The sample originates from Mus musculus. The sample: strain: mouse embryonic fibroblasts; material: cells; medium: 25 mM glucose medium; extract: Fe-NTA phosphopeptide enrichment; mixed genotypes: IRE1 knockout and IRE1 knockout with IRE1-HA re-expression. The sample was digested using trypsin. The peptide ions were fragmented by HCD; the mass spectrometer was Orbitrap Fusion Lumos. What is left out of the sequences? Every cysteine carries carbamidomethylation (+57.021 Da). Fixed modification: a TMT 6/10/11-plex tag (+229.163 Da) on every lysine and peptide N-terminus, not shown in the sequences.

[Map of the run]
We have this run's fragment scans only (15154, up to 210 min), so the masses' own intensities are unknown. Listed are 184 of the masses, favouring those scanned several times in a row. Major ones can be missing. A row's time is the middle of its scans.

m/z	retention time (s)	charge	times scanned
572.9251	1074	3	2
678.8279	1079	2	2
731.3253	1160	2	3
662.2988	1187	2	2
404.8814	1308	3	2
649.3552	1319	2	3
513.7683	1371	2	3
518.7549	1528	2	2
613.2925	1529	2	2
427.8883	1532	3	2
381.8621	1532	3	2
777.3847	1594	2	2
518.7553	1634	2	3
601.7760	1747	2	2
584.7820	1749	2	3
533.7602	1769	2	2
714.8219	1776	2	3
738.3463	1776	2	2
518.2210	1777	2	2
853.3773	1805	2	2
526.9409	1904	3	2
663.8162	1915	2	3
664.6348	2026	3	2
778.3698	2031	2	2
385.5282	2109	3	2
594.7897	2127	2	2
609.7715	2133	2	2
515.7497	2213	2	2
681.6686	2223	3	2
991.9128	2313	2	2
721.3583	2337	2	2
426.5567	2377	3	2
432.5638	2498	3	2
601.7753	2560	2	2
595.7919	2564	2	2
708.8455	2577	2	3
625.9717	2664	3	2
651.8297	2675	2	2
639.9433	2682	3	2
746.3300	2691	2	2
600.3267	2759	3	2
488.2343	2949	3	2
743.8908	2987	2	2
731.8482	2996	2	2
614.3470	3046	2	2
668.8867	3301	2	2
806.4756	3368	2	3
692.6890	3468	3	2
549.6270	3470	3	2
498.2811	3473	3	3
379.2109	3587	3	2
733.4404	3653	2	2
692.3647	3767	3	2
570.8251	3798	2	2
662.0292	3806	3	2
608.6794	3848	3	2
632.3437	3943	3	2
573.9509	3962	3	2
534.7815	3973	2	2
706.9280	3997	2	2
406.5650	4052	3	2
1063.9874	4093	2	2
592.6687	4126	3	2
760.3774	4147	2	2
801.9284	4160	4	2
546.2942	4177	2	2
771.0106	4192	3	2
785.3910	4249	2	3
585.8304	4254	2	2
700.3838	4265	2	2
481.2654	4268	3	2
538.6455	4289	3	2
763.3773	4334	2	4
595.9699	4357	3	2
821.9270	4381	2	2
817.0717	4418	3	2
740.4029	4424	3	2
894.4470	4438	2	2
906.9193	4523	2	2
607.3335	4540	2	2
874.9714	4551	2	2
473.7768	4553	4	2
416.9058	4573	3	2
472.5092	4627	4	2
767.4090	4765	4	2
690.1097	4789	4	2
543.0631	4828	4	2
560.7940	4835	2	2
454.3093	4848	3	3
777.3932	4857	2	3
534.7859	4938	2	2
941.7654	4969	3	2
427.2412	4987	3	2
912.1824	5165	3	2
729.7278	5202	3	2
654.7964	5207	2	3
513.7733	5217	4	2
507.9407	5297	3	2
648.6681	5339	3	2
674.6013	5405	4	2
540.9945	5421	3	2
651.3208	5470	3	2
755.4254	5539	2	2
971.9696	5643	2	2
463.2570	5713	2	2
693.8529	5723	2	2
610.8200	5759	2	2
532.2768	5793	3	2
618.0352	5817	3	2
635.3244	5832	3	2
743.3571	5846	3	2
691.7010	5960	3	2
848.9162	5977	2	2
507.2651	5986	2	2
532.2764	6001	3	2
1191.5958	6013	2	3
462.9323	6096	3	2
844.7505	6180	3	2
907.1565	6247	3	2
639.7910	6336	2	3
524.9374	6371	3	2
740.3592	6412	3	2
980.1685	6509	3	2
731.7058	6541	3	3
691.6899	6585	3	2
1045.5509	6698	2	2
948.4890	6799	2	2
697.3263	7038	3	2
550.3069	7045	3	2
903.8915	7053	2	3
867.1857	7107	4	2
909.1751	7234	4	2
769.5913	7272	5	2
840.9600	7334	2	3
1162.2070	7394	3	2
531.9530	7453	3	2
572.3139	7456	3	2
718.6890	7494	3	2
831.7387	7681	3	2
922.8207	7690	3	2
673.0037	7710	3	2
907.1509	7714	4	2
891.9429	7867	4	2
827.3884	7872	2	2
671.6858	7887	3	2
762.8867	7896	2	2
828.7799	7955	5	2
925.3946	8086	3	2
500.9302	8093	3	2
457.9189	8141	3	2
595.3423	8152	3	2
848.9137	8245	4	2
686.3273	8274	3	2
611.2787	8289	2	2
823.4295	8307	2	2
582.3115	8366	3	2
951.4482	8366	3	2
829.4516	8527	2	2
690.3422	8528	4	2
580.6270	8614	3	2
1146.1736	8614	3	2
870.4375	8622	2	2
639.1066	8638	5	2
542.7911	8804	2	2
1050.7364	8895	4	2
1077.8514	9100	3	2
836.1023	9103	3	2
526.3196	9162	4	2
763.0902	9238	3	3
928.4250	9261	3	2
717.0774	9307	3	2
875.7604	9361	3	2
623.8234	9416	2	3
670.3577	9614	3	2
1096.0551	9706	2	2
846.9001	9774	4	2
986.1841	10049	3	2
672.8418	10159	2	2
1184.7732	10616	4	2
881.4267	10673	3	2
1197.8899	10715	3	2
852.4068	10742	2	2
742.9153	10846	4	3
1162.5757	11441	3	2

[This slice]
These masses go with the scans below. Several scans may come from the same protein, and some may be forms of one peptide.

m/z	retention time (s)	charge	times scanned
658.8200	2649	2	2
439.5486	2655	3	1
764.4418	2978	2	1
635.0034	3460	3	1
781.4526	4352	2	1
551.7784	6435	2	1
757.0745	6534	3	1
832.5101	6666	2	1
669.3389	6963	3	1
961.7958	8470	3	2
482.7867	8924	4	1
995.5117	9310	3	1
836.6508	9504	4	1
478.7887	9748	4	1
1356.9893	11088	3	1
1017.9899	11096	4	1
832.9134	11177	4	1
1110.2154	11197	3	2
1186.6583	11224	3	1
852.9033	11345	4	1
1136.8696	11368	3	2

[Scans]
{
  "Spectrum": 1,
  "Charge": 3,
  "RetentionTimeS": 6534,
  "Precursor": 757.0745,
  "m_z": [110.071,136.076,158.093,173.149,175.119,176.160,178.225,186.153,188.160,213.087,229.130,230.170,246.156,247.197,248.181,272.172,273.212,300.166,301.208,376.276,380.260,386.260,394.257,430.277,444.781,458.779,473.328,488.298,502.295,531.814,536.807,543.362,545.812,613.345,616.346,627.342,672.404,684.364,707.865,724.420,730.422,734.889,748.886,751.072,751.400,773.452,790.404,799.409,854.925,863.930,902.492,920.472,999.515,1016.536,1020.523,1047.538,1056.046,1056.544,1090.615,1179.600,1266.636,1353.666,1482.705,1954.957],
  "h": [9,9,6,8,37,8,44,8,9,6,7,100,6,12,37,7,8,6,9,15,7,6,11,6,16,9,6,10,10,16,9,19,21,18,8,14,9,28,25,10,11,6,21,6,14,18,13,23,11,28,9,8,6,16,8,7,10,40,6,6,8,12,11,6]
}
Fragment ions: 175.119 (y1+ +R) | 246.156 (y2+ +A) | 430.277 (y4+ +LA) | 543.362 (y5+ +L) | 672.404 (y6+ +E) | 773.452 (y7+ +T) | 902.492 (y8+ +E) | 1016.536 (y9+ +N) | 1179.600 (y10+ +Y) | 1266.636 (y11+ +S) | 1353.666 (y12+ +S) | 1482.705 (y13+ +E) | 301.208 (b1+ +A) | 394.257 (b3++ +KE) | 458.779 (b4++ +E) | 502.295 (b5++ +S) | 1090.615 (b6+ +S) | 545.812 (b6++) | 627.342 (b7++ +Y) | 684.364 (b8++ +N) | 748.886 (b9++ +E) | 799.409 (b10++ +T) | 863.930 (b11++ +E) | 920.472 (b12++ +L) | 158.093 (y1-NH3+) | 229.130 (y2-NH3+) | 300.166 (y3-NH3+) | 999.515 (y9-NH3+) | 536.807 (b6-H2O++) | 790.404 (b10-H2O++) | 854.925 (b11-H2O++) | 273.212 (a1+) | 751.072 (prec-H2O+++) | 751.400 (prec-NH3+++) | 616.346 (internal-KEE) | 136.076 (immonium Y) | 230.170 (intact tag)
Best candidate: AKEESSYNETELLAAR
Confidence in the match: 99%
Protein: Replication factor C subunit 1 (Rfc1, P35601)

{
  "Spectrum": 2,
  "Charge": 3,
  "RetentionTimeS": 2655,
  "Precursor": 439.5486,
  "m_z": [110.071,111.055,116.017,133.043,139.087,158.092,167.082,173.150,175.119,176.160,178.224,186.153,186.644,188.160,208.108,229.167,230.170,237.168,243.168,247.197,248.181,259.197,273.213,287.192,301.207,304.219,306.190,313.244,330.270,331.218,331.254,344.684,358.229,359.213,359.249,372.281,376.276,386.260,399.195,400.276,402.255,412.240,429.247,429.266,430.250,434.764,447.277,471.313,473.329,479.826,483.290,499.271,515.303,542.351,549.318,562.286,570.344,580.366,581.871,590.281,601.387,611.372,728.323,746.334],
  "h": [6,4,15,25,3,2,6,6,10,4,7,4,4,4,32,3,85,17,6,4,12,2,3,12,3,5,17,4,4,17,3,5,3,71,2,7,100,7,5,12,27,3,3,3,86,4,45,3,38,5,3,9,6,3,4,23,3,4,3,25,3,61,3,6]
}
Fragment ions: 376.276 (y1+ +K) | 473.329 (y2+ +P) | 237.168 (y2++) | 359.213 (b1+ +E) | 430.250 (b2+ +A) | 590.281 (b3+ +C) | 359.249 (y1-NH3+) | 542.351 (y3-H3PO4+) | 412.240 (b2-H2O+) | 746.334 (b5-H3PO4+) | 331.218 (a1+) | 402.255 (a2+) | 562.286 (a3+) | 133.043 (immonium C(cam)) | 230.170 (intact tag)
Best candidate: EACSS(+79.97)PK
Confidence in the match: 75%
Competing matches: EACS(+79.97)SPK, probability 20%
Same sequence; the site is what is uncertain.
Protein: Replication factor C subunit 1 (Rfc1, P35601)

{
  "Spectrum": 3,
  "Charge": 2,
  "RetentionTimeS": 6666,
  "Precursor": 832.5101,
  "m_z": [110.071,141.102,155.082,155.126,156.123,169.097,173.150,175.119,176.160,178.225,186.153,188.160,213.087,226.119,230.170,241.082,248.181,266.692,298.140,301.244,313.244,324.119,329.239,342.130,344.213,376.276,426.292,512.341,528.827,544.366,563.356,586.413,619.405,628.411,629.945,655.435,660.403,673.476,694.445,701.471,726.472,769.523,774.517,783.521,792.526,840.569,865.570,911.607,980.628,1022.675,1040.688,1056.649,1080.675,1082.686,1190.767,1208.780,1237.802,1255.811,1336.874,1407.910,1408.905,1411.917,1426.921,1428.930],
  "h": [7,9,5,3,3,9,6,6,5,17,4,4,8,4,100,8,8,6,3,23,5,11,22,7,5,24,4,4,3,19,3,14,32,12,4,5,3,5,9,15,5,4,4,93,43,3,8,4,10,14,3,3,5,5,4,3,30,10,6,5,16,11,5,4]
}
Fragment ions: 376.276 (y1+ +K) | 586.413 (y3+ +PI) | 344.213 (b1+ +N) | 701.471 (b2+ +K) | 911.607 (b4+ +PL) | 655.435 (y4-H3PO4+) | 865.570 (y6-H3PO4+) | 980.628 (b5-H3PO4+) | 1190.767 (b7-H3PO4+) | 673.476 (a2+) | 783.521 (prec-H3PO4++) | 230.170 (intact tag)
Best candidate: NKPLS(+79.97)PIK
Confidence in the match: 99%
Protein: Replication factor C subunit 1 (Rfc1, P35601)

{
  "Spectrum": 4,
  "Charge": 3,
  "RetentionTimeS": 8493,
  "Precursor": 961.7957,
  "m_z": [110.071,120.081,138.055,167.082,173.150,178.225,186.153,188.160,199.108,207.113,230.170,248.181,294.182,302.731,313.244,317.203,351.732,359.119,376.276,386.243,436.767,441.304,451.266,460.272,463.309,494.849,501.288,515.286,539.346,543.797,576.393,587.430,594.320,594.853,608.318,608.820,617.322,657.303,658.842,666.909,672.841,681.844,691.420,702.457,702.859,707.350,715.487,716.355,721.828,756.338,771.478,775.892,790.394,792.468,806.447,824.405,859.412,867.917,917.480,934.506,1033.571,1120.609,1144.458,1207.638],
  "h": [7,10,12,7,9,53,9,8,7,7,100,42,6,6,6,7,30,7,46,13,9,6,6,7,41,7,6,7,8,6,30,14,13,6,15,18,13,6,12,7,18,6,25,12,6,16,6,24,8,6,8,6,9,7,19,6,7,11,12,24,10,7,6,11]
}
Fragment ions: 376.276 (y1+ +K) | 463.309 (y2+ +S) | 576.393 (y3+ +L) | 691.420 (y4+ +D) | 806.447 (y5+ +D) | 934.506 (y6+ +Q) | 1033.571 (y7+ +V) | 1120.609 (y8+ +S) | 1207.638 (y9+ +S) | 587.430 (b1+ +K) | 702.457 (b2+ +D) | 351.732 (b2++) | 657.303 (b7++) | 721.828 (b8++ +E) | 917.480 (y6-NH3+) | 771.478 (b3-H3PO4+) | 386.243 (b3-H3PO4++) | 515.286 (b5-H3PO4++) | 543.797 (b6-H3PO4++) | 608.318 (b7-H3PO4++) | 672.841 (b8-H3PO4++) | 716.355 (b9-H3PO4++) | 756.338 (b9-H2O++) | 359.119 (internal-QDD) | 120.081 (immonium F) | 230.170 (intact tag) | 608.820 (b7-H3PO4++ 13C)
Best candidate: KDS(+79.97)EEGEESFSSVQDDLSK
Confidence in the match: 99%
Protein: Replication factor C subunit 1 (Rfc1, P35601)

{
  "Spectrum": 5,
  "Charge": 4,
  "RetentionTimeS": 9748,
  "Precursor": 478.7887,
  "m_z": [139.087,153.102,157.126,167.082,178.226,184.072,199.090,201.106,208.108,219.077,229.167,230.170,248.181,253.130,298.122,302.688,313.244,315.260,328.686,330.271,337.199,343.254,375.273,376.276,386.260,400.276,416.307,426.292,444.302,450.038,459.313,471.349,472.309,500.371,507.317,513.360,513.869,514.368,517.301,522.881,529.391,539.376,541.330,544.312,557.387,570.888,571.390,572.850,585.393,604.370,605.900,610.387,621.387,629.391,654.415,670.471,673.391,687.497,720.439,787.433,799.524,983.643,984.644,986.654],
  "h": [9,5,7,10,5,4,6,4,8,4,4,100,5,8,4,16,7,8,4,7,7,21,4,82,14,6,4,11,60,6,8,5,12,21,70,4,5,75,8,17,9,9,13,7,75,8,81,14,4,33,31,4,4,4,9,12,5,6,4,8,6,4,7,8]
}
Fragment ions: 376.276 (y1+ +K) | 507.317 (y2+ +M) | 604.370 (y3+ +P) | 302.688 (y3++) | 343.254 (b1+ +L) | 444.302 (b2+ +T) | 557.387 (b3+ +L) | 670.471 (b4+ +L) | 514.368 (b5++ +K) | 571.390 (b6++ +N) | 673.391 (y4-H3PO4+) | 337.199 (y4-H3PO4++) | 787.433 (y5-H3PO4+) | 572.850 (y6-H3PO4++) | 629.391 (y7-H3PO4++) | 426.292 (b2-H2O+) | 539.376 (b3-H2O+) | 605.900 (b7-H3PO4++) | 315.260 (a1+) | 416.307 (a2+) | 529.391 (a3+) | 471.349 (internal-LK) | 472.309 (internal-KN) | 585.393 (internal-LKN) | 230.170 (intact tag)
Best candidate: LTLLKNS(+79.97)PMK
Confidence in the match: 99%
Protein: Replication factor C subunit 1 (Rfc1, P35601)

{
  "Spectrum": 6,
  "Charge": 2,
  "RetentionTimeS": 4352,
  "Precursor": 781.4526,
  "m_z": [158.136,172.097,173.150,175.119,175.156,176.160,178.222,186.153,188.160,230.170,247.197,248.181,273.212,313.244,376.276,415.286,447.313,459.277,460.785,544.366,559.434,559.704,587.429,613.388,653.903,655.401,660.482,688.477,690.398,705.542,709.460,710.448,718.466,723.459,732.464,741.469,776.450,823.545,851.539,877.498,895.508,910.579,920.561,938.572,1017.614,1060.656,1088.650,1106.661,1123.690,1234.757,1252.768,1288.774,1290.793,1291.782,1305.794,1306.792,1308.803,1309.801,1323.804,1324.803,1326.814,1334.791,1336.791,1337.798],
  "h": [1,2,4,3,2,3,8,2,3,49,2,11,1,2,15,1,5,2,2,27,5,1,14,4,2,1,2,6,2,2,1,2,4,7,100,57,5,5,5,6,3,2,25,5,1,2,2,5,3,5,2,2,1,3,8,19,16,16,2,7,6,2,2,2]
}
Fragment ions: 376.276 (y1+ +K) | 447.313 (y2+ +A) | 544.366 (y3+ +P) | 587.429 (b1+ +K) | 688.477 (b2+ +T) | 851.539 (b3+ +Y) | 613.388 (y4-H3PO4+) | 776.450 (y5-H3PO4+) | 877.498 (y6-H3PO4+) | 920.561 (b4-H3PO4+) | 460.785 (b4-H3PO4++) | 1017.614 (b5-H3PO4+) | 1088.650 (b6-H3PO4+) | 559.434 (a1+) | 660.482 (a2+) | 823.545 (a3+) | 732.464 (prec-H3PO4++) | 230.170 (intact tag)
Best candidate: KTYS(+79.97)PAK
Confidence in the match: 99%
Protein: Replication factor C subunit 1 (Rfc1, P35601)

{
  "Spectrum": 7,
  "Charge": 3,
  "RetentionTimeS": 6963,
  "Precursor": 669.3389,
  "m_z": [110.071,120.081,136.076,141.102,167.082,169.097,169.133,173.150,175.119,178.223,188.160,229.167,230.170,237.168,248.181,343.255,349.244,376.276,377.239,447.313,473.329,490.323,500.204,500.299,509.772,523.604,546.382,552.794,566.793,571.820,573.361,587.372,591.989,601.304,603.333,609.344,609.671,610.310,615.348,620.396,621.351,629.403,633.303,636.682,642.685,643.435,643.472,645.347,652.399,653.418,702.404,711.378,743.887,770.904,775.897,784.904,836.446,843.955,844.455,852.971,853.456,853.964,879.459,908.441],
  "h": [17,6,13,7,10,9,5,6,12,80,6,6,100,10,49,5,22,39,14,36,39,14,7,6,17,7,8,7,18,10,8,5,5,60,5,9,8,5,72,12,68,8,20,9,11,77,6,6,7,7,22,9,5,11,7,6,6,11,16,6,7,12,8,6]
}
Fragment ions: 376.276 (y1+ +K) | 447.313 (y2+ +A) | 546.382 (y3+ +V) | 643.435 (y4+ +P) | 377.239 (b1+ +F) | 490.323 (b2+ +L) | 571.820 (y8-H3PO4++) | 573.361 (b3-CH4SO+) | 702.404 (b4-CH4SO+) | 633.303 (b8-H3PO4++) | 349.244 (a1+) | 636.682 (prec-H3PO4+++) | 120.081 (immonium F) | 230.170 (intact tag)
Best candidate: FLM(+15.99)ECRNS(+79.97)PVAK
Confidence in the match: 99%
Protein: Eukaryotic translation initiation factor 4E-binding protein 1 (Eif4ebp1, Q60876)

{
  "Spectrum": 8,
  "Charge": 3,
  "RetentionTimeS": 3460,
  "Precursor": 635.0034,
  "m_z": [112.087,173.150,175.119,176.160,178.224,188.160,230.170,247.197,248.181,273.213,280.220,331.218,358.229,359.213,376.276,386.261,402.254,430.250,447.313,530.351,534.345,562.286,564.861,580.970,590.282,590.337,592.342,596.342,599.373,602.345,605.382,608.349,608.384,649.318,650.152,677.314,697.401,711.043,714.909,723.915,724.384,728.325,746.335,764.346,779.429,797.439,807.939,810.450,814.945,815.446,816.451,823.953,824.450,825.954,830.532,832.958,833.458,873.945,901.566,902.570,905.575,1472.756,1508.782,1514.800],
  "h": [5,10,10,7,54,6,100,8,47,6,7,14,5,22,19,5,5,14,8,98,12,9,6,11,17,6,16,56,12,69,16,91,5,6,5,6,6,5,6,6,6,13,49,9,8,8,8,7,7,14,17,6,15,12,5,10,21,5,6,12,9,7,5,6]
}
Fragment ions: 376.276 (y1+ +K) | 447.313 (y2+ +A) | 534.345 (y3+ +S) | 605.382 (y4+ +A) | 530.351 (y6++ +PK) | 359.213 (b1+ +E) | 430.250 (b2+ +A) | 590.282 (b3+ +C) | 677.314 (b4+ +S) | 564.861 (y7-H3PO4++) | 723.915 (y10-H3PO4++) | 746.335 (b5-H3PO4+) | 331.218 (a1+) | 402.254 (a2+) | 562.286 (a3+) | 649.318 (a4+) | 602.345 (prec-H3PO4+++) | 230.170 (intact tag)
Best candidate: EACSS(+79.97)PKASAK
Confidence in the match: 99%
Protein: Replication factor C subunit 1 (Rfc1, P35601)

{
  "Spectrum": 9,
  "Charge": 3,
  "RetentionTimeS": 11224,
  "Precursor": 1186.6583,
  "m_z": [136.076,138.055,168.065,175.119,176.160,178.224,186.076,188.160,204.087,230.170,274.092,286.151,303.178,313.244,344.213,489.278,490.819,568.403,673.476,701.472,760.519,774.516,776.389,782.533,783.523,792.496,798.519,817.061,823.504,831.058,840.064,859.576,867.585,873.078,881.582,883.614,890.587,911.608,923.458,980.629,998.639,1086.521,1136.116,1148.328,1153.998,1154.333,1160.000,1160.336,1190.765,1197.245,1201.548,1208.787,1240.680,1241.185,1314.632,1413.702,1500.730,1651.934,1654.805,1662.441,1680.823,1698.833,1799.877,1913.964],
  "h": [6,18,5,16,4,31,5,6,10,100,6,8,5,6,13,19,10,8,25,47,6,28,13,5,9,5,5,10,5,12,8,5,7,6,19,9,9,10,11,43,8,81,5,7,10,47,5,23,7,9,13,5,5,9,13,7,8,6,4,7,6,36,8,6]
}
Compared with scan 3, this peptide measures about 1893.95 Da heavier. The peaks in common include scan 3's b1+, b2+ and b4+.
Fragment ions: 175.119 (y1+ +R) | 303.178 (y2+ +Q) | 489.278 (y4+ +SV) | 776.389 (y7+ +GTE) | 923.458 (y8+ +F) | 1086.521 (y9+ +Y) | 1201.548 (y10+ +D) | 1314.632 (y11+ +L) | 1413.702 (y12+ +V) | 1500.730 (y13+ +S) | 1698.833 (y15+ +PT) | 1799.877 (y16+ +T) | 1240.680 (y20++) | 344.213 (b1+ +N) | 701.472 (b2+ +K) | 798.519 (b3+ +P) | 911.608 (b4+ +L) | 823.504 (b8++) | 286.151 (y2-NH3+) | 1680.823 (y15-H2O+) | 980.629 (b5-H3PO4+) | 490.819 (b5-H3PO4++) | 1190.765 (b7-H3PO4+) | 774.516 (b8-H3PO4++) | 831.058 (b9-H3PO4++) | 881.582 (b10-H3PO4++) | 673.476 (a2+) | 883.614 (a4+) | 1153.998 (prec-H3PO4+++) | 568.403 (internal-KPL) | 782.533 (internal-PIKLT) | 136.076 (immonium Y) | 230.170 (intact tag) | 1241.185 (y20++ 13C)
Best candidate: NKPLS(+79.97)PIKLTPTSVLDYFGTESVQR
Confidence in the match: 99%
Protein: Replication factor C subunit 1 (Rfc1, P35601)

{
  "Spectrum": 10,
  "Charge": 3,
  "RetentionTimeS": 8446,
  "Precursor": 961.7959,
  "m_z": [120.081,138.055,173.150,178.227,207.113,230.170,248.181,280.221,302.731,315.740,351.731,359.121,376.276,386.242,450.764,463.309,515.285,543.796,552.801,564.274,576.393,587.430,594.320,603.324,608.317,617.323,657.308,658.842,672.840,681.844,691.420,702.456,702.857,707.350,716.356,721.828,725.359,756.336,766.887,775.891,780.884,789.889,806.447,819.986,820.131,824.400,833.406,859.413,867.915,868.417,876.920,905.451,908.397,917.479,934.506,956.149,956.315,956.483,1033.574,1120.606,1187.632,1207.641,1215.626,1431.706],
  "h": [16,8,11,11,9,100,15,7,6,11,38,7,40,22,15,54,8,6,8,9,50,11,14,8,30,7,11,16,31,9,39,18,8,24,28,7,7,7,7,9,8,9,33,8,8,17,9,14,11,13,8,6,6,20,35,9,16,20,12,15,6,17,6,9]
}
The same precursor as scan 4. Recurring here: scan 4's y2+, y3+, y4+, y5+, y6+, y7+, y8+ and y9+.
Fragment ions: 376.276 (y1+ +K) | 463.309 (y2+ +S) | 576.393 (y3+ +L) | 691.420 (y4+ +D) | 806.447 (y5+ +D) | 934.506 (y6+ +Q) | 1033.574 (y7+ +V) | 1120.606 (y8+ +S) | 1207.641 (y9+ +S) | 587.430 (b1+ +K) | 702.456 (b2+ +D) | 351.731 (b2++) | 564.274 (b5++ +S(+79.97)EE) | 657.308 (b7++ +GE) | 721.828 (b8++ +E) | 917.479 (y6-NH3+) | 386.242 (b3-H3PO4++) | 450.764 (b4-H3PO4++) | 515.285 (b5-H3PO4++) | 543.796 (b6-H3PO4++) | 1215.626 (b7-H3PO4+) | 608.317 (b7-H3PO4++) | 672.840 (b8-H3PO4++) | 1431.706 (b9-H3PO4+) | 716.356 (b9-H3PO4++) | 756.336 (b9-H2O++) | 789.889 (b10-H3PO4++) | 833.406 (b11-H3PO4++) | 876.920 (b12-H3PO4++) | 359.121 (internal-QDD) | 120.081 (immonium F) | 230.170 (intact tag)
Best candidate: KDS(+79.97)EEGEESFSSVQDDLSK
Confidence in the match: 99%
Protein: Replication factor C subunit 1 (Rfc1, P35601)

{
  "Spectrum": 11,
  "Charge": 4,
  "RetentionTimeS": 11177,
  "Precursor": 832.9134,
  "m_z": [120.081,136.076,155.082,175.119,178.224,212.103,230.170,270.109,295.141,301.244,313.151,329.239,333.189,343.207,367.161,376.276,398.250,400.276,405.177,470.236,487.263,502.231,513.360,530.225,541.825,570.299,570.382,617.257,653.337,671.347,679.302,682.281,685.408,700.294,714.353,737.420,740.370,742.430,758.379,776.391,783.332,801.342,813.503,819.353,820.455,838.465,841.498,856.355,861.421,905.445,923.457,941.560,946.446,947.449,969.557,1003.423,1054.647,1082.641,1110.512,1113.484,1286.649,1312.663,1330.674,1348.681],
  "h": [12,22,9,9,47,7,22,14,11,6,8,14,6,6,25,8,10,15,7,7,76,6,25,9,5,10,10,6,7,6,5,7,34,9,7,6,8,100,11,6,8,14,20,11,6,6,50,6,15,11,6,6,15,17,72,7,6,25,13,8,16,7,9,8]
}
Fragment ions: 175.119 (y1+ +R) | 333.189 (y3+ +GT) | 487.263 (y5+ +PG) | 856.355 (y8+ +STT(+79.97)) | 1003.423 (y9+ +F) | 329.239 (b1+ +V) | 400.276 (b2+ +A) | 513.360 (b3+ +L) | 570.382 (b4+ +G) | 685.408 (b5+ +D) | 742.430 (b6+ +G) | 841.498 (b7+ +V) | 969.557 (b8+ +Q) | 1082.641 (b9+ +L) | 470.236 (y5-NH3+) | 570.299 (y6-H3PO4+) | 671.347 (y7-H3PO4+) | 758.379 (y8-H3PO4+) | 905.445 (y9-H3PO4+) | 1330.674 (y14-H3PO4+) | 301.244 (a1+) | 813.503 (a7+) | 941.560 (a8+) | 1054.647 (a9+) | 155.082 (internal-PG) | 212.103 (internal-PGG) | 270.109 (internal-PGD) | 313.151 (internal-TPGG) | 367.161 (internal-PPGD) | 530.225 (internal-PPGDY) | 617.257 (internal-PPGDYS) | 120.081 (immonium F) | 136.076 (immonium Y) | 230.170 (intact tag)
Best candidate: VALGDGVQLPPGDYSTTPGGTLFSTT(+79.97)PGGTR
Confidence in the match: 90%
Protein: Eukaryotic translation initiation factor 4E-binding protein 1 (Eif4ebp1, Q60876)

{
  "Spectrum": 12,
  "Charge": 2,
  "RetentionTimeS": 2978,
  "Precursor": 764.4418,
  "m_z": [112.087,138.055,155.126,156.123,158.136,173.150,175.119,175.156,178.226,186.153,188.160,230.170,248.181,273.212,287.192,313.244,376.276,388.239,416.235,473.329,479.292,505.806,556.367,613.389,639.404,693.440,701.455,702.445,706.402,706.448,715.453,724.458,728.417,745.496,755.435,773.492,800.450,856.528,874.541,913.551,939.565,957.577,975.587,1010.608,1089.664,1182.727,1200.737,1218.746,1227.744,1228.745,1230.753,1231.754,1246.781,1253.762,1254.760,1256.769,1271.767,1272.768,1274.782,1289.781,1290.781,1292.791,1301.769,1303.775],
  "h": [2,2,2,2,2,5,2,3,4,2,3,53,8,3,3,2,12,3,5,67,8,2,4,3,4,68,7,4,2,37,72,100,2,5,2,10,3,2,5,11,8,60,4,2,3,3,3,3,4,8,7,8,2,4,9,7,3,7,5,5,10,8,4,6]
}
Fragment ions: 376.276 (y1+ +K) | 473.329 (y2+ +P) | 287.192 (b1+ +G) | 416.235 (b2+ +E) | 773.492 (b3+ +K) | 874.541 (b4+ +T) | 556.367 (y3-H3PO4+) | 856.528 (b4-H2O+) | 957.577 (b5-H3PO4+) | 479.292 (b5-H3PO4++) | 388.239 (a2+) | 745.496 (a3+) | 715.453 (prec-H3PO4++) | 755.435 (prec-H2O++) | 230.170 (intact tag)
Best candidate: GEKTT(+79.97)PK
Confidence in the match: 99%
Protein: Replication factor C subunit 1 (Rfc1, P35601)

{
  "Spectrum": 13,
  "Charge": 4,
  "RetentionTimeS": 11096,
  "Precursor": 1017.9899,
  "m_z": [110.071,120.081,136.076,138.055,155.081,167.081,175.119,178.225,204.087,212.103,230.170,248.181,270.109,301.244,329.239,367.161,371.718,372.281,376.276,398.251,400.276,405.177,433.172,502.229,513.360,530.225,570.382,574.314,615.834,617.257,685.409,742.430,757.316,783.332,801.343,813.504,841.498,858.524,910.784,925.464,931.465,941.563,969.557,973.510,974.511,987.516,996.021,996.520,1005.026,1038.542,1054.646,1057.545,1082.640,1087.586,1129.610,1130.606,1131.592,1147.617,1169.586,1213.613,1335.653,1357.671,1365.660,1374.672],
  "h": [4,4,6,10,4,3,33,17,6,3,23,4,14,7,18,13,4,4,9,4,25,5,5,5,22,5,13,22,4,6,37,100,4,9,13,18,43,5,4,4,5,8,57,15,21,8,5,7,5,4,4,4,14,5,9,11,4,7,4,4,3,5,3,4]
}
Fragment ions: 175.119 (y1+ +R) | 1147.617 (y10+) | 574.314 (y10++) | 329.239 (b1+ +V) | 400.276 (b2+ +A) | 513.360 (b3+ +L) | 570.382 (b4+ +G) | 685.409 (b5+ +D) | 742.430 (b6+ +G) | 841.498 (b7+ +V) | 969.557 (b8+ +Q) | 1082.640 (b9+ +L) | 1129.610 (y10-H2O+) | 1130.606 (y10-NH3+) | 615.834 (y11-H3PO4++) | 996.021 (y19-H3PO4++) | 301.244 (a1+) | 372.281 (a2+) | 813.504 (a7+) | 941.563 (a8+) | 1054.646 (a9+) | 155.081 (internal-PG) | 212.103 (internal-PGG) | 270.109 (internal-PGD) | 367.161 (internal-PPGD) | 433.172 (internal-PGDY) | 530.225 (internal-PPGDY) | 617.257 (internal-PPGDYS) | 120.081 (immonium F) | 136.076 (immonium Y) | 230.170 (intact tag) | 996.520 (y19-H3PO4++ 13C)
Best candidate: VALGDGVQLPPGDYSTT(+79.97)PGGTLFSTT(+79.97)PGGTRIIYDR
Confidence in the match: 35%
Competing matches: VALGDGVQLPPGDYS(+79.97)TTPGGTLFSTT(+79.97)PGGTRIIYDR, probability 15%; VALGDGVQLPPGDY(+79.97)STTPGGTLFSTT(+79.97)PGGTRIIYDR, probability 10%; VALGDGVQLPPGDYST(+79.97)TPGGTLFSTT(+79.97)PGGTRIIYDR, probability 5%; anything else, probability 35%
Same sequence; the site is what is uncertain.
Protein: Eukaryotic translation initiation factor 4E-binding protein 1 (Eif4ebp1, Q60876), if the peptide is right

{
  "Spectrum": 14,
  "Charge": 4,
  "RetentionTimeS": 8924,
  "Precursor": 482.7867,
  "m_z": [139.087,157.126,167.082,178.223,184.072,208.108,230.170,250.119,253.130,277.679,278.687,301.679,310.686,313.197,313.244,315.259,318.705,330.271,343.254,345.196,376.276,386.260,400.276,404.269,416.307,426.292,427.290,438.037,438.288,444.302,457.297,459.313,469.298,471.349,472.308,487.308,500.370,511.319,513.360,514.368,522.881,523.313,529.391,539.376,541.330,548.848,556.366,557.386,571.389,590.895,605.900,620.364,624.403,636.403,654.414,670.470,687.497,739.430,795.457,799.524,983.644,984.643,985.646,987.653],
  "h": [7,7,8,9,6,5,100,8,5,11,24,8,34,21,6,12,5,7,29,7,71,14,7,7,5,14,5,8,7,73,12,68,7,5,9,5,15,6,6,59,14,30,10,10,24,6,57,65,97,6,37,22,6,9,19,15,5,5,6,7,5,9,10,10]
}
Against scan 5, this peptide measures about 15.99 Da heavier. The peaks in common include scan 5's b1+, b2+, b3+, b4+, b5++, b6++ and y1+. Moved by the same mass, divided by the ion's charge: that scan's y2+ to 523.313, y3+ to 620.364, y3++ to 310.686.
Fragment ions: 376.276 (y1+ +K) | 523.313 (y2+ +M(+15.99)) | 620.364 (y3+ +P) | 310.686 (y3++) | 343.254 (b1+ +L) | 444.302 (b2+ +T) | 557.386 (b3+ +L) | 670.470 (b4+ +L) | 514.368 (b5++ +K) | 571.389 (b6++ +N) | 459.313 (y2-CH4SO+) | 556.366 (y3-CH4SO+) | 278.687 (y3-CH4SO++) | 345.196 (y4-H3PO4++) | 426.292 (b2-H2O+) | 539.376 (b3-H2O+) | 605.900 (b7-H3PO4++) | 315.259 (a1+) | 416.307 (a2+) | 529.391 (a3+) | 471.349 (internal-LK) | 472.308 (internal-KN) | 230.170 (intact tag)
Best candidate: LTLLKNS(+79.97)PM(+15.99)K
Confidence in the match: 99%
Protein: Replication factor C subunit 1 (Rfc1, P35601)

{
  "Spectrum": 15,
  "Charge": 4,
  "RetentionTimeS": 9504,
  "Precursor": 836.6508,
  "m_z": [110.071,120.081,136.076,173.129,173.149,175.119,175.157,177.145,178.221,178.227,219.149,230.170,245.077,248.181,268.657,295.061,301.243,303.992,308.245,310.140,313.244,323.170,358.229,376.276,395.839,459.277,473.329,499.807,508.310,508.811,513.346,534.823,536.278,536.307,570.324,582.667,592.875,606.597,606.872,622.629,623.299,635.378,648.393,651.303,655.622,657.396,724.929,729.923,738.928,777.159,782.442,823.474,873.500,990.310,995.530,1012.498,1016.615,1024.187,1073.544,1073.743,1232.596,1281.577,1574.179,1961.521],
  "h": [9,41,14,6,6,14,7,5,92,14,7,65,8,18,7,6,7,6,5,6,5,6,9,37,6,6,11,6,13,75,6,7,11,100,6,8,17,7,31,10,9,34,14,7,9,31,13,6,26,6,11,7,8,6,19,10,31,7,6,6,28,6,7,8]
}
Fragment ions: 376.276 (y1+ +K) | 536.307 (y2+ +C) | 268.657 (y2++) | 635.378 (y3+ +V) | 782.442 (y4+ +F) | 1012.498 (y6+ +DD) | 1016.615 (b5+) | 508.811 (b5++) | 606.872 (b7++ +PV) | 657.396 (b8++ +T) | 738.928 (b9++ +Y) | 1281.577 (b18++) | 499.807 (b5-H2O++) | 648.393 (b8-H2O++) | 729.923 (b9-H2O++) | 995.530 (b14-H3PO4++) | 1232.596 (b18-H3PO4++) | 301.243 (a1+) | 245.077 (internal-DE) | 120.081 (immonium F) | 136.076 (immonium Y) | 230.170 (intact tag)
Best candidate: VSQKDPVTYVS(+79.97)ETDEDDDFVCK
Confidence in the match: 45%
Competing matches: VSQKDPVTYVSET(+79.97)DEDDDFVCK, probability 30%; VSQKDPVT(+79.97)YVSETDEDDDFVCK, probability 10%
Same sequence; the site is what is uncertain.
Protein: Replication factor C subunit 1 (Rfc1, P35601)

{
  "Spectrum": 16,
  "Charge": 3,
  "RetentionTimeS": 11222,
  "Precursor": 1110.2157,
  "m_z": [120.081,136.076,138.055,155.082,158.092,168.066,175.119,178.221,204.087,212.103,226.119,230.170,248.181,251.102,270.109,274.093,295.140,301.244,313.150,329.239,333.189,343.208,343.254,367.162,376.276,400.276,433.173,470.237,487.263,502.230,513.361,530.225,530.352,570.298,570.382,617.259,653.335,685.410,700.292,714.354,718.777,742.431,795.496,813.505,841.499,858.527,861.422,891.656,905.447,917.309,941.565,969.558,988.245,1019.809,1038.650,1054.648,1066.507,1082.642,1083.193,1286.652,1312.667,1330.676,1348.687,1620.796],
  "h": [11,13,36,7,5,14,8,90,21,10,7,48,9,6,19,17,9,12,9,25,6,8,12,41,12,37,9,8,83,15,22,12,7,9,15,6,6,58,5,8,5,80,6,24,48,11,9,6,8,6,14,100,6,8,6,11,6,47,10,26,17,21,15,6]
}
The same neutral mass as scan 11, in a different charge state. The peaks in common include that scan's b5+, b6+, b7+, b8+, b9+, y1+, y3+ and y5+.
Fragment ions: 175.119 (y1+ +R) | 333.189 (y3+ +GT) | 487.263 (y5+ +PG) | 329.239 (b1+ +V) | 400.276 (b2+ +A) | 513.361 (b3+ +L) | 570.382 (b4+ +G) | 685.410 (b5+ +D) | 742.431 (b6+ +G) | 841.499 (b7+ +V) | 969.558 (b8+ +Q) | 1082.642 (b9+ +L) | 158.092 (y1-NH3+) | 470.237 (y5-NH3+) | 570.298 (y6-H3PO4+) | 905.447 (y9-H3PO4+) | 1330.676 (y14-H3PO4+) | 301.244 (a1+) | 813.505 (a7+) | 941.565 (a8+) | 1054.648 (a9+) | 155.082 (internal-PG) | 212.103 (internal-PGG) | 251.102 (internal-YS) | 270.109 (internal-PGD) | 313.150 (internal-TPGG) | 367.162 (internal-PPGD) | 433.173 (internal-PGDY) | 530.225 (internal-PPGDY) | 617.259 (internal-PPGDYS) | 120.081 (immonium F) | 136.076 (immonium Y) | 230.170 (intact tag)
Best candidate: VALGDGVQLPPGDYSTTPGGTLFSTT(+79.97)PGGTR
Confidence in the match: 65%
Competing matches: VALGDGVQLPPGDYSTT(+79.97)PGGTLFSTTPGGTR, probability 10%; VALGDGVQLPPGDYSTTPGGTLFS(+79.97)TTPGGTR, probability 10%; anything else, probability 15%
Same sequence; the site is what is uncertain.
Protein: Eukaryotic translation initiation factor 4E-binding protein 1 (Eif4ebp1, Q60876)

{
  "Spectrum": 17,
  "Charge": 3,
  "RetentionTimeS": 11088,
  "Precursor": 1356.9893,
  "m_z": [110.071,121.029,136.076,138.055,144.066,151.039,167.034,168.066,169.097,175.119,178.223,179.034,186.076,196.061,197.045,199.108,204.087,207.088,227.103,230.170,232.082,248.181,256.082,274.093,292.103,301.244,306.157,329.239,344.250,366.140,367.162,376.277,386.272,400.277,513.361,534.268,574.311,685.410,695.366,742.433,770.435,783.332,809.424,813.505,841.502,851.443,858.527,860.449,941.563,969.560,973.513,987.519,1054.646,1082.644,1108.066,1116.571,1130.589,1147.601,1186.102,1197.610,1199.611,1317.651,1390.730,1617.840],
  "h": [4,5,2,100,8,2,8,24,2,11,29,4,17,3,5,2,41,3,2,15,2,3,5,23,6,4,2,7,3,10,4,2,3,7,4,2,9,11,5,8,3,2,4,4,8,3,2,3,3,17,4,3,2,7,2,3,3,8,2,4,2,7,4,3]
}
Fragment ions: 175.119 (y1+ +R) | 574.311 (y10++) | 329.239 (b1+ +V) | 400.277 (b2+ +A) | 513.361 (b3+ +L) | 685.410 (b5+ +GD) | 742.433 (b6+ +G) | 841.502 (b7+ +V) | 969.560 (b8+ +Q) | 1082.644 (b9+ +L) | 1130.589 (y10-NH3+) | 301.244 (a1+) | 813.505 (a7+) | 941.563 (a8+) | 1054.646 (a9+) | 367.162 (internal-PPGD) | 136.076 (immonium Y) | 230.170 (intact tag)
Best candidate: VALGDGVQLPPGDYSTT(+79.97)PGGTLFSTT(+79.97)PGGTRIIYDR
Confidence in the match: 10%
Competing matches: VALGDGVQLPPGDYSTTPGGTLFS(+79.97)TT(+79.97)PGGTRIIYDR, probability 10%; VALGDGVQLPPGDYS(+79.97)TTPGGTLFSTT(+79.97)PGGTRIIYDR, probability 5%; VALGDGVQLPPGDY(+79.97)STTPGGTLFSTT(+79.97)PGGTRIIYDR, probability 5%; anything else, probability 70%
Same sequence; the site is what is uncertain.
Protein: Eukaryotic translation initiation factor 4E-binding protein 1 (Eif4ebp1, Q60876), if the peptide is right

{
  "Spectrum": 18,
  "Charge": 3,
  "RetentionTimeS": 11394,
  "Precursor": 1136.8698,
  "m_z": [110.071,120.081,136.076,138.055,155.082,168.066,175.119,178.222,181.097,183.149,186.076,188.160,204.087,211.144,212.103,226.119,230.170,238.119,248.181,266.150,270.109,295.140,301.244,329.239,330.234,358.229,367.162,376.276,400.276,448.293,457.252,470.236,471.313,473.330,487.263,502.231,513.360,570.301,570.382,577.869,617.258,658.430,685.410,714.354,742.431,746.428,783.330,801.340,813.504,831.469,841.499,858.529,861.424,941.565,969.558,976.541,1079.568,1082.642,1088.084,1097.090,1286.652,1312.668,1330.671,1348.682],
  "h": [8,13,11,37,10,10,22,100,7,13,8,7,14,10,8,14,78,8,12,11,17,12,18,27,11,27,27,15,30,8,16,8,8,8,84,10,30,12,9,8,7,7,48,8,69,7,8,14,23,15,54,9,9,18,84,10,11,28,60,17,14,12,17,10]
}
Fragment ions: 175.119 (y1+ +R) | 487.263 (y5+) | 329.239 (b1+ +V) | 400.276 (b2+ +A) | 513.360 (b3+ +L) | 570.382 (b4+ +G) | 685.410 (b5+ +D) | 742.431 (b6+ +G) | 841.499 (b7+ +V) | 969.558 (b8+ +Q) | 1082.642 (b9+ +L) | 470.236 (y5-NH3+) | 570.301 (y6-H3PO4+) | 1330.671 (y14-H3PO4+) | 301.244 (a1+) | 813.504 (a7+) | 941.565 (a8+) | 155.082 (internal-PG) | 183.149 (internal-LP-CO) | 211.144 (internal-LP) | 212.103 (internal-PGG) | 270.109 (internal-PGD) | 367.162 (internal-PPGD) | 617.258 (internal-PPGDYS) | 120.081 (immonium F) | 136.076 (immonium Y) | 230.170 (intact tag)
Best candidate: VALGDGVQLPPGDYSTT(+79.97)PGGTLFSTT(+79.97)PGGTR
Confidence in the match: 25%
Competing matches: VALGDGVQLPPGDY(+79.97)STTPGGTLFSTT(+79.97)PGGTR, probability 15%; VALGDGVQLPPGDYS(+79.97)TTPGGTLFSTT(+79.97)PGGTR, probability 10%; VALGDGVQLPPGDYST(+79.97)TPGGTLFSTT(+79.97)PGGTR, probability 5%; anything else, probability 45%
Same sequence; the site is what is uncertain.
Protein: Eukaryotic translation initiation factor 4E-binding protein 1 (Eif4ebp1, Q60876), if the peptide is right

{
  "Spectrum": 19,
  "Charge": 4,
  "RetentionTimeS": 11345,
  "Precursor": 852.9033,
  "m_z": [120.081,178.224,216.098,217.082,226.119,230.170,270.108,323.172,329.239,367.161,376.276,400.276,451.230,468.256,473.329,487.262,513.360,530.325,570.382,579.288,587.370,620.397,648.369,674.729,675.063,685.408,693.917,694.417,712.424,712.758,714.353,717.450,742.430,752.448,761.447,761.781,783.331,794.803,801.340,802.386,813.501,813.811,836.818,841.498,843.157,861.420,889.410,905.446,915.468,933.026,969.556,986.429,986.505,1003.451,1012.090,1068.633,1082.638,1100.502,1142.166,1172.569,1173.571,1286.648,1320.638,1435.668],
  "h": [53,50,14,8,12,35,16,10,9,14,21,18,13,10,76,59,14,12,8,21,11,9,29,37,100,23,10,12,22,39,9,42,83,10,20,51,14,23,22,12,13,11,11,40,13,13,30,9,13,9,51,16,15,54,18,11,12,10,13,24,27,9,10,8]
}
Fragment ions: 487.262 (y5+) | 329.239 (b1+ +V) | 400.276 (b2+ +A) | 513.360 (b3+ +L) | 570.382 (b4+ +G) | 685.408 (b5+ +D) | 742.430 (b6+ +G) | 841.498 (b7+ +V) | 969.556 (b8+ +Q) | 1082.638 (b9+ +L) | 905.446 (y9-H3PO4+) | 813.501 (a7+) | 216.098 (internal-GGT) | 270.108 (internal-PGD) | 367.161 (internal-PPGD) | 120.081 (immonium F) | 230.170 (intact tag)
Best candidate: VALGDGVQLPPGDYSTT(+79.97)PGGTLFS(+79.97)TTPGGTR
Confidence in the match: 15%
Competing matches: VALGDGVQLPPGDYSTT(+79.97)PGGTLFSTT(+79.97)PGGTR, probability 10%; VALGDGVQLPPGDYSTTPGGT(+79.97)LFSTT(+79.97)PGGTR, probability 5%; VALGDGVQLPPGDYSTTPGGT(+79.97)LFS(+79.97)TTPGGTR, probability 5%; anything else, probability 65%
Same sequence; the site is what is uncertain.
Protein: Eukaryotic translation initiation factor 4E-binding protein 1 (Eif4ebp1, Q60876), if the peptide is right

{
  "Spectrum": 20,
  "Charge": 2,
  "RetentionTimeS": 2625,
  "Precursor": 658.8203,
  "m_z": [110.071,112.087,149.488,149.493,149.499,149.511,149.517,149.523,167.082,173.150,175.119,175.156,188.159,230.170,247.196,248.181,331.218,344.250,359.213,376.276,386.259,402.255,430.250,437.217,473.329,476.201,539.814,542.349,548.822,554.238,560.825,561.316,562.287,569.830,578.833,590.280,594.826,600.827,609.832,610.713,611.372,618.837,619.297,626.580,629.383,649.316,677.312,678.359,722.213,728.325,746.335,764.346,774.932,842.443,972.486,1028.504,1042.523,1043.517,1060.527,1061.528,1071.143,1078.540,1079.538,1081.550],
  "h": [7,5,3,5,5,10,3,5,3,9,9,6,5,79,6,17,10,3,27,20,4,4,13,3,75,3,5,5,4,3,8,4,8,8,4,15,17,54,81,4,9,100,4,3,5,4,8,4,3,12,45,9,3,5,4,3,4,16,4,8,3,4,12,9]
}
Against scan 8, the neutral mass is about 586.36 Da lighter. Recurring here: scan 8's b1+, b2+, b3+, b4+ and y1+.
Fragment ions: 376.276 (y1+ +K) | 473.329 (y2+ +P) | 359.213 (b1+ +E) | 430.250 (b2+ +A) | 590.280 (b3+ +C) | 677.312 (b4+ +S) | 542.349 (y3-H3PO4+) | 629.383 (y4-H3PO4+) | 746.335 (b5-H3PO4+) | 331.218 (a1+) | 402.255 (a2+) | 562.287 (a3+) | 649.316 (a4+) | 609.832 (prec-H3PO4++) | 230.170 (intact tag)
Best candidate: EACSS(+79.97)PK
Confidence in the match: 99%
Protein: Replication factor C subunit 1 (Rfc1, P35601)

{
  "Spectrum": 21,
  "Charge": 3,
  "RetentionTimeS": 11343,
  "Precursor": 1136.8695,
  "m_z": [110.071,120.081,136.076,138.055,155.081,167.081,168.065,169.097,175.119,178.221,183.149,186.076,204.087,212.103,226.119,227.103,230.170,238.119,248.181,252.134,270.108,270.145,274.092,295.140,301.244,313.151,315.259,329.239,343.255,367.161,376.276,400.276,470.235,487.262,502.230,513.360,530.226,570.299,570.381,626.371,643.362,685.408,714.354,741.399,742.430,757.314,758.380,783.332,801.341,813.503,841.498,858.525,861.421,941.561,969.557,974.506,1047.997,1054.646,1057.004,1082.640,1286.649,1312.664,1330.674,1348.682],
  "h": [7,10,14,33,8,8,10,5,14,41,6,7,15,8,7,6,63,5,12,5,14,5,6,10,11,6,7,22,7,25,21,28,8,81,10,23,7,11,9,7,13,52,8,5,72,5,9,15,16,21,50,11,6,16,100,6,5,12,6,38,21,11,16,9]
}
Fragment ions: 175.119 (y1+ +R) | 487.262 (y5+) | 329.239 (b1+ +V) | 400.276 (b2+ +A) | 513.360 (b3+ +L) | 570.381 (b4+ +G) | 685.408 (b5+ +D) | 742.430 (b6+ +G) | 841.498 (b7+ +V) | 969.557 (b8+ +Q) | 1082.640 (b9+ +L) | 470.235 (y5-NH3+) | 570.299 (y6-H3PO4+) | 758.380 (y8-H3PO4+) | 1330.674 (y14-H3PO4+) | 301.244 (a1+) | 813.503 (a7+) | 941.561 (a8+) | 1054.646 (a9+) | 155.081 (internal-PG) | 212.103 (internal-PGG) | 252.134 (internal-PPG) | 270.108 (internal-PGD) | 313.151 (internal-PGGT) | 367.161 (internal-PPGD) | 530.226 (internal-PPGDY) | 120.081 (immonium F) | 136.076 (immonium Y) | 230.170 (intact tag)
Best candidate: VALGDGVQLPPGDYSTT(+79.97)PGGTLFSTT(+79.97)PGGTR
Confidence in the match: 30%
Competing matches: VALGDGVQLPPGDY(+79.97)STTPGGTLFSTT(+79.97)PGGTR, probability 20%; VALGDGVQLPPGDYS(+79.97)TTPGGTLFSTT(+79.97)PGGTR, probability 15%; VALGDGVQLPPGDYST(+79.97)TPGGTLFSTT(+79.97)PGGTR, probability 5%; anything else, probability 30%
Same sequence; the site is what is uncertain.
Protein: Eukaryotic translation initiation factor 4E-binding protein 1 (Eif4ebp1, Q60876), if the peptide is right

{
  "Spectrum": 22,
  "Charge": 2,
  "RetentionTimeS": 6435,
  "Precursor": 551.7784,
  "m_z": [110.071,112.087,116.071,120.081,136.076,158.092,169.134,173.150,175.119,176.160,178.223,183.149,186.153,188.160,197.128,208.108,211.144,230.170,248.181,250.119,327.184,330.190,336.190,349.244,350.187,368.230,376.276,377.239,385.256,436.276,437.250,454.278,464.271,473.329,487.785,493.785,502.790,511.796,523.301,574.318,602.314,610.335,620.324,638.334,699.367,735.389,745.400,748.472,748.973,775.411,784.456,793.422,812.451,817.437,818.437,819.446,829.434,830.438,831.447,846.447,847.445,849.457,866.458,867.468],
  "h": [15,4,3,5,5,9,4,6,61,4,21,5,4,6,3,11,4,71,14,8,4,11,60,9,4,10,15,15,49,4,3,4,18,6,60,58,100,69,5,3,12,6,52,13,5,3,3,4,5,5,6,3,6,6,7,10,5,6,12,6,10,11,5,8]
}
Fragment ions: 175.119 (y1+ +R) | 385.256 (y3+ +PL) | 377.239 (b1+ +F) | 464.271 (b2+ +S) | 158.092 (y1-NH3+) | 368.230 (y3-NH3+) | 454.278 (y4-H3PO4+) | 620.324 (b4-H3PO4+) | 349.244 (a1+) | 436.276 (a2+) | 523.301 (a3+) | 502.790 (prec-H3PO4++) | 112.087 (immonium R-NH3) | 120.081 (immonium F) | 230.170 (intact tag)
Best candidate: FSSS(+79.97)PLR
Confidence in the match: 90%
Protein: Retinoblastoma-associated protein (Rb1, P13405)

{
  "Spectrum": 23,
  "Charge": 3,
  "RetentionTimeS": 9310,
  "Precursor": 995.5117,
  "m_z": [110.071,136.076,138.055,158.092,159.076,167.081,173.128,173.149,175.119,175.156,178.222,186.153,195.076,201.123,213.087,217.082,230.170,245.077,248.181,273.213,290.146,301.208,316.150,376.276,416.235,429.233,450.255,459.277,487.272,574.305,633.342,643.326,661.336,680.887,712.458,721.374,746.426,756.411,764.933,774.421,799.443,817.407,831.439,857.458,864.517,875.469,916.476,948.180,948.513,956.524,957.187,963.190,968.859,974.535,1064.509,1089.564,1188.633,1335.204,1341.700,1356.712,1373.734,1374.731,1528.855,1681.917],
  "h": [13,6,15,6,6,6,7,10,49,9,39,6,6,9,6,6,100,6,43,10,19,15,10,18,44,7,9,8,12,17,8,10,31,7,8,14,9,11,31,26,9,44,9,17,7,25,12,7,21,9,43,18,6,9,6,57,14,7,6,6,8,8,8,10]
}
Fragment ions: 175.119 (y1+ +R) | 290.146 (y2+ +D) | 817.407 (y7+) | 916.476 (y8+ +V) | 680.887 (y10++ +SK) | 1528.855 (y12+ +PA) | 764.933 (y12++) | 301.208 (b1+ +A) | 416.235 (b2+ +D) | 487.272 (b3+ +A) | 574.305 (b4+ +S) | 661.336 (b5+ +S) | 774.421 (b6+ +L) | 875.469 (b7+ +T) | 974.535 (b8+ +V) | 1089.564 (b9+ +D) | 1188.633 (b10+ +V) | 158.092 (y1-NH3+) | 799.443 (y13-H3PO4++) | 643.326 (b5-H2O+) | 756.411 (b6-H2O+) | 857.458 (b7-H2O+) | 956.524 (b8-H2O+) | 1356.712 (b23-H3PO4++) | 273.213 (a1+) | 459.277 (a3+) | 633.342 (a5+) | 746.426 (a6+) | 159.076 (internal-AS) | 173.128 (internal-SL-CO) | 201.123 (internal-SL) | 217.082 (internal-ED-CO) | 245.077 (internal-ED) | 316.150 (internal-TVD) | 429.233 (internal-LTVD) | 712.458 (internal-PASKV) | 230.170 (intact tag)
Best candidate: ADASSLTVDVTS(+79.97)PASKVPTTVEDR
Confidence in the match: 98%
Protein: Golgi reassembly-stacking protein 2 (Gorasp2, Q99JX3)

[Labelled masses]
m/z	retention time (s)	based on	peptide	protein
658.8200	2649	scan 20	EACSS(+79.97)PK	Rfc1
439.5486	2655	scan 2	EACSS(+79.97)PK (site uncertain)	Rfc1
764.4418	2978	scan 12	GEKTT(+79.97)PK	Rfc1
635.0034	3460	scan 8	EACSS(+79.97)PKASAK	Rfc1
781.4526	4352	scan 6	KTYS(+79.97)PAK	Rfc1
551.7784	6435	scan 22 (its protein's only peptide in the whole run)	FSSS(+79.97)PLR	Rb1 (rests on one peptide)
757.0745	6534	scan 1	AKEESSYNETELLAAR	Rfc1
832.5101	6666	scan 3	NKPLS(+79.97)PIK	Rfc1
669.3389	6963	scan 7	FLM(+15.99)ECRNS(+79.97)PVAK	Eif4ebp1
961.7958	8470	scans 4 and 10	KDS(+79.97)EEGEESFSSVQDDLSK	Rfc1
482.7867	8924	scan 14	LTLLKNS(+79.97)PM(+15.99)K	Rfc1
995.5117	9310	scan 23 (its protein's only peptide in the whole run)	ADASSLTVDVTS(+79.97)PASKVPTTVEDR	Gorasp2 (rests on one peptide)
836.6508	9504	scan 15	VSQKDPVTYVS(+79.97)ETDEDDDFVCK (site uncertain)	Rfc1
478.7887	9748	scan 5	LTLLKNS(+79.97)PMK	Rfc1
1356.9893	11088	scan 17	VALGDGVQLPPGDYSTT(+79.97)PGGTLFSTT(+79.97)PGGTRIIYDR (only a guess)	Eif4ebp1, if the peptide is right
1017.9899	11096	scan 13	VALGDGVQLPPGDYSTT(+79.97)PGGTLFSTT(+79.97)PGGTRIIYDR (only a guess)	Eif4ebp1, if the peptide is right
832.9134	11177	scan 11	VALGDGVQLPPGDYSTTPGGTLFSTT(+79.97)PGGTR	Eif4ebp1
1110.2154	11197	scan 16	VALGDGVQLPPGDYSTTPGGTLFSTT(+79.97)PGGTR (site uncertain)	Eif4ebp1
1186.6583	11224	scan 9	NKPLS(+79.97)PIKLTPTSVLDYFGTESVQR	Rfc1
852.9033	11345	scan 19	VALGDGVQLPPGDYSTT(+79.97)PGGTLFS(+79.97)TTPGGTR (only a guess)	Eif4ebp1, if the peptide is right
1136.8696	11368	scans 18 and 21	VALGDGVQLPPGDYSTT(+79.97)PGGTLFSTT(+79.97)PGGTR (only a guess)	Eif4ebp1, if the peptide is right

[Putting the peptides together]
- Scans 1, 2, 3, 4, 5, 6, 8, 9, 10, 12, 14, 15 and 20: 10 peptides of Replication factor C subunit 1 (Rfc1, P35601). These scans cover residues 97-118, 151-175, 242-260, 278-284, 305-315, 321-336, 346-352 and 529-538 of its 1131 residues.
- Scans 7, 11 and 16: 2 peptides of Eukaryotic translation initiation factor 4E-binding protein 1 (Eif4ebp1, Q60876). These scans cover residues 20-50 and 57-68 of its 117 residues. Scans 13, 17, 18, 19 and 21 may belong here too.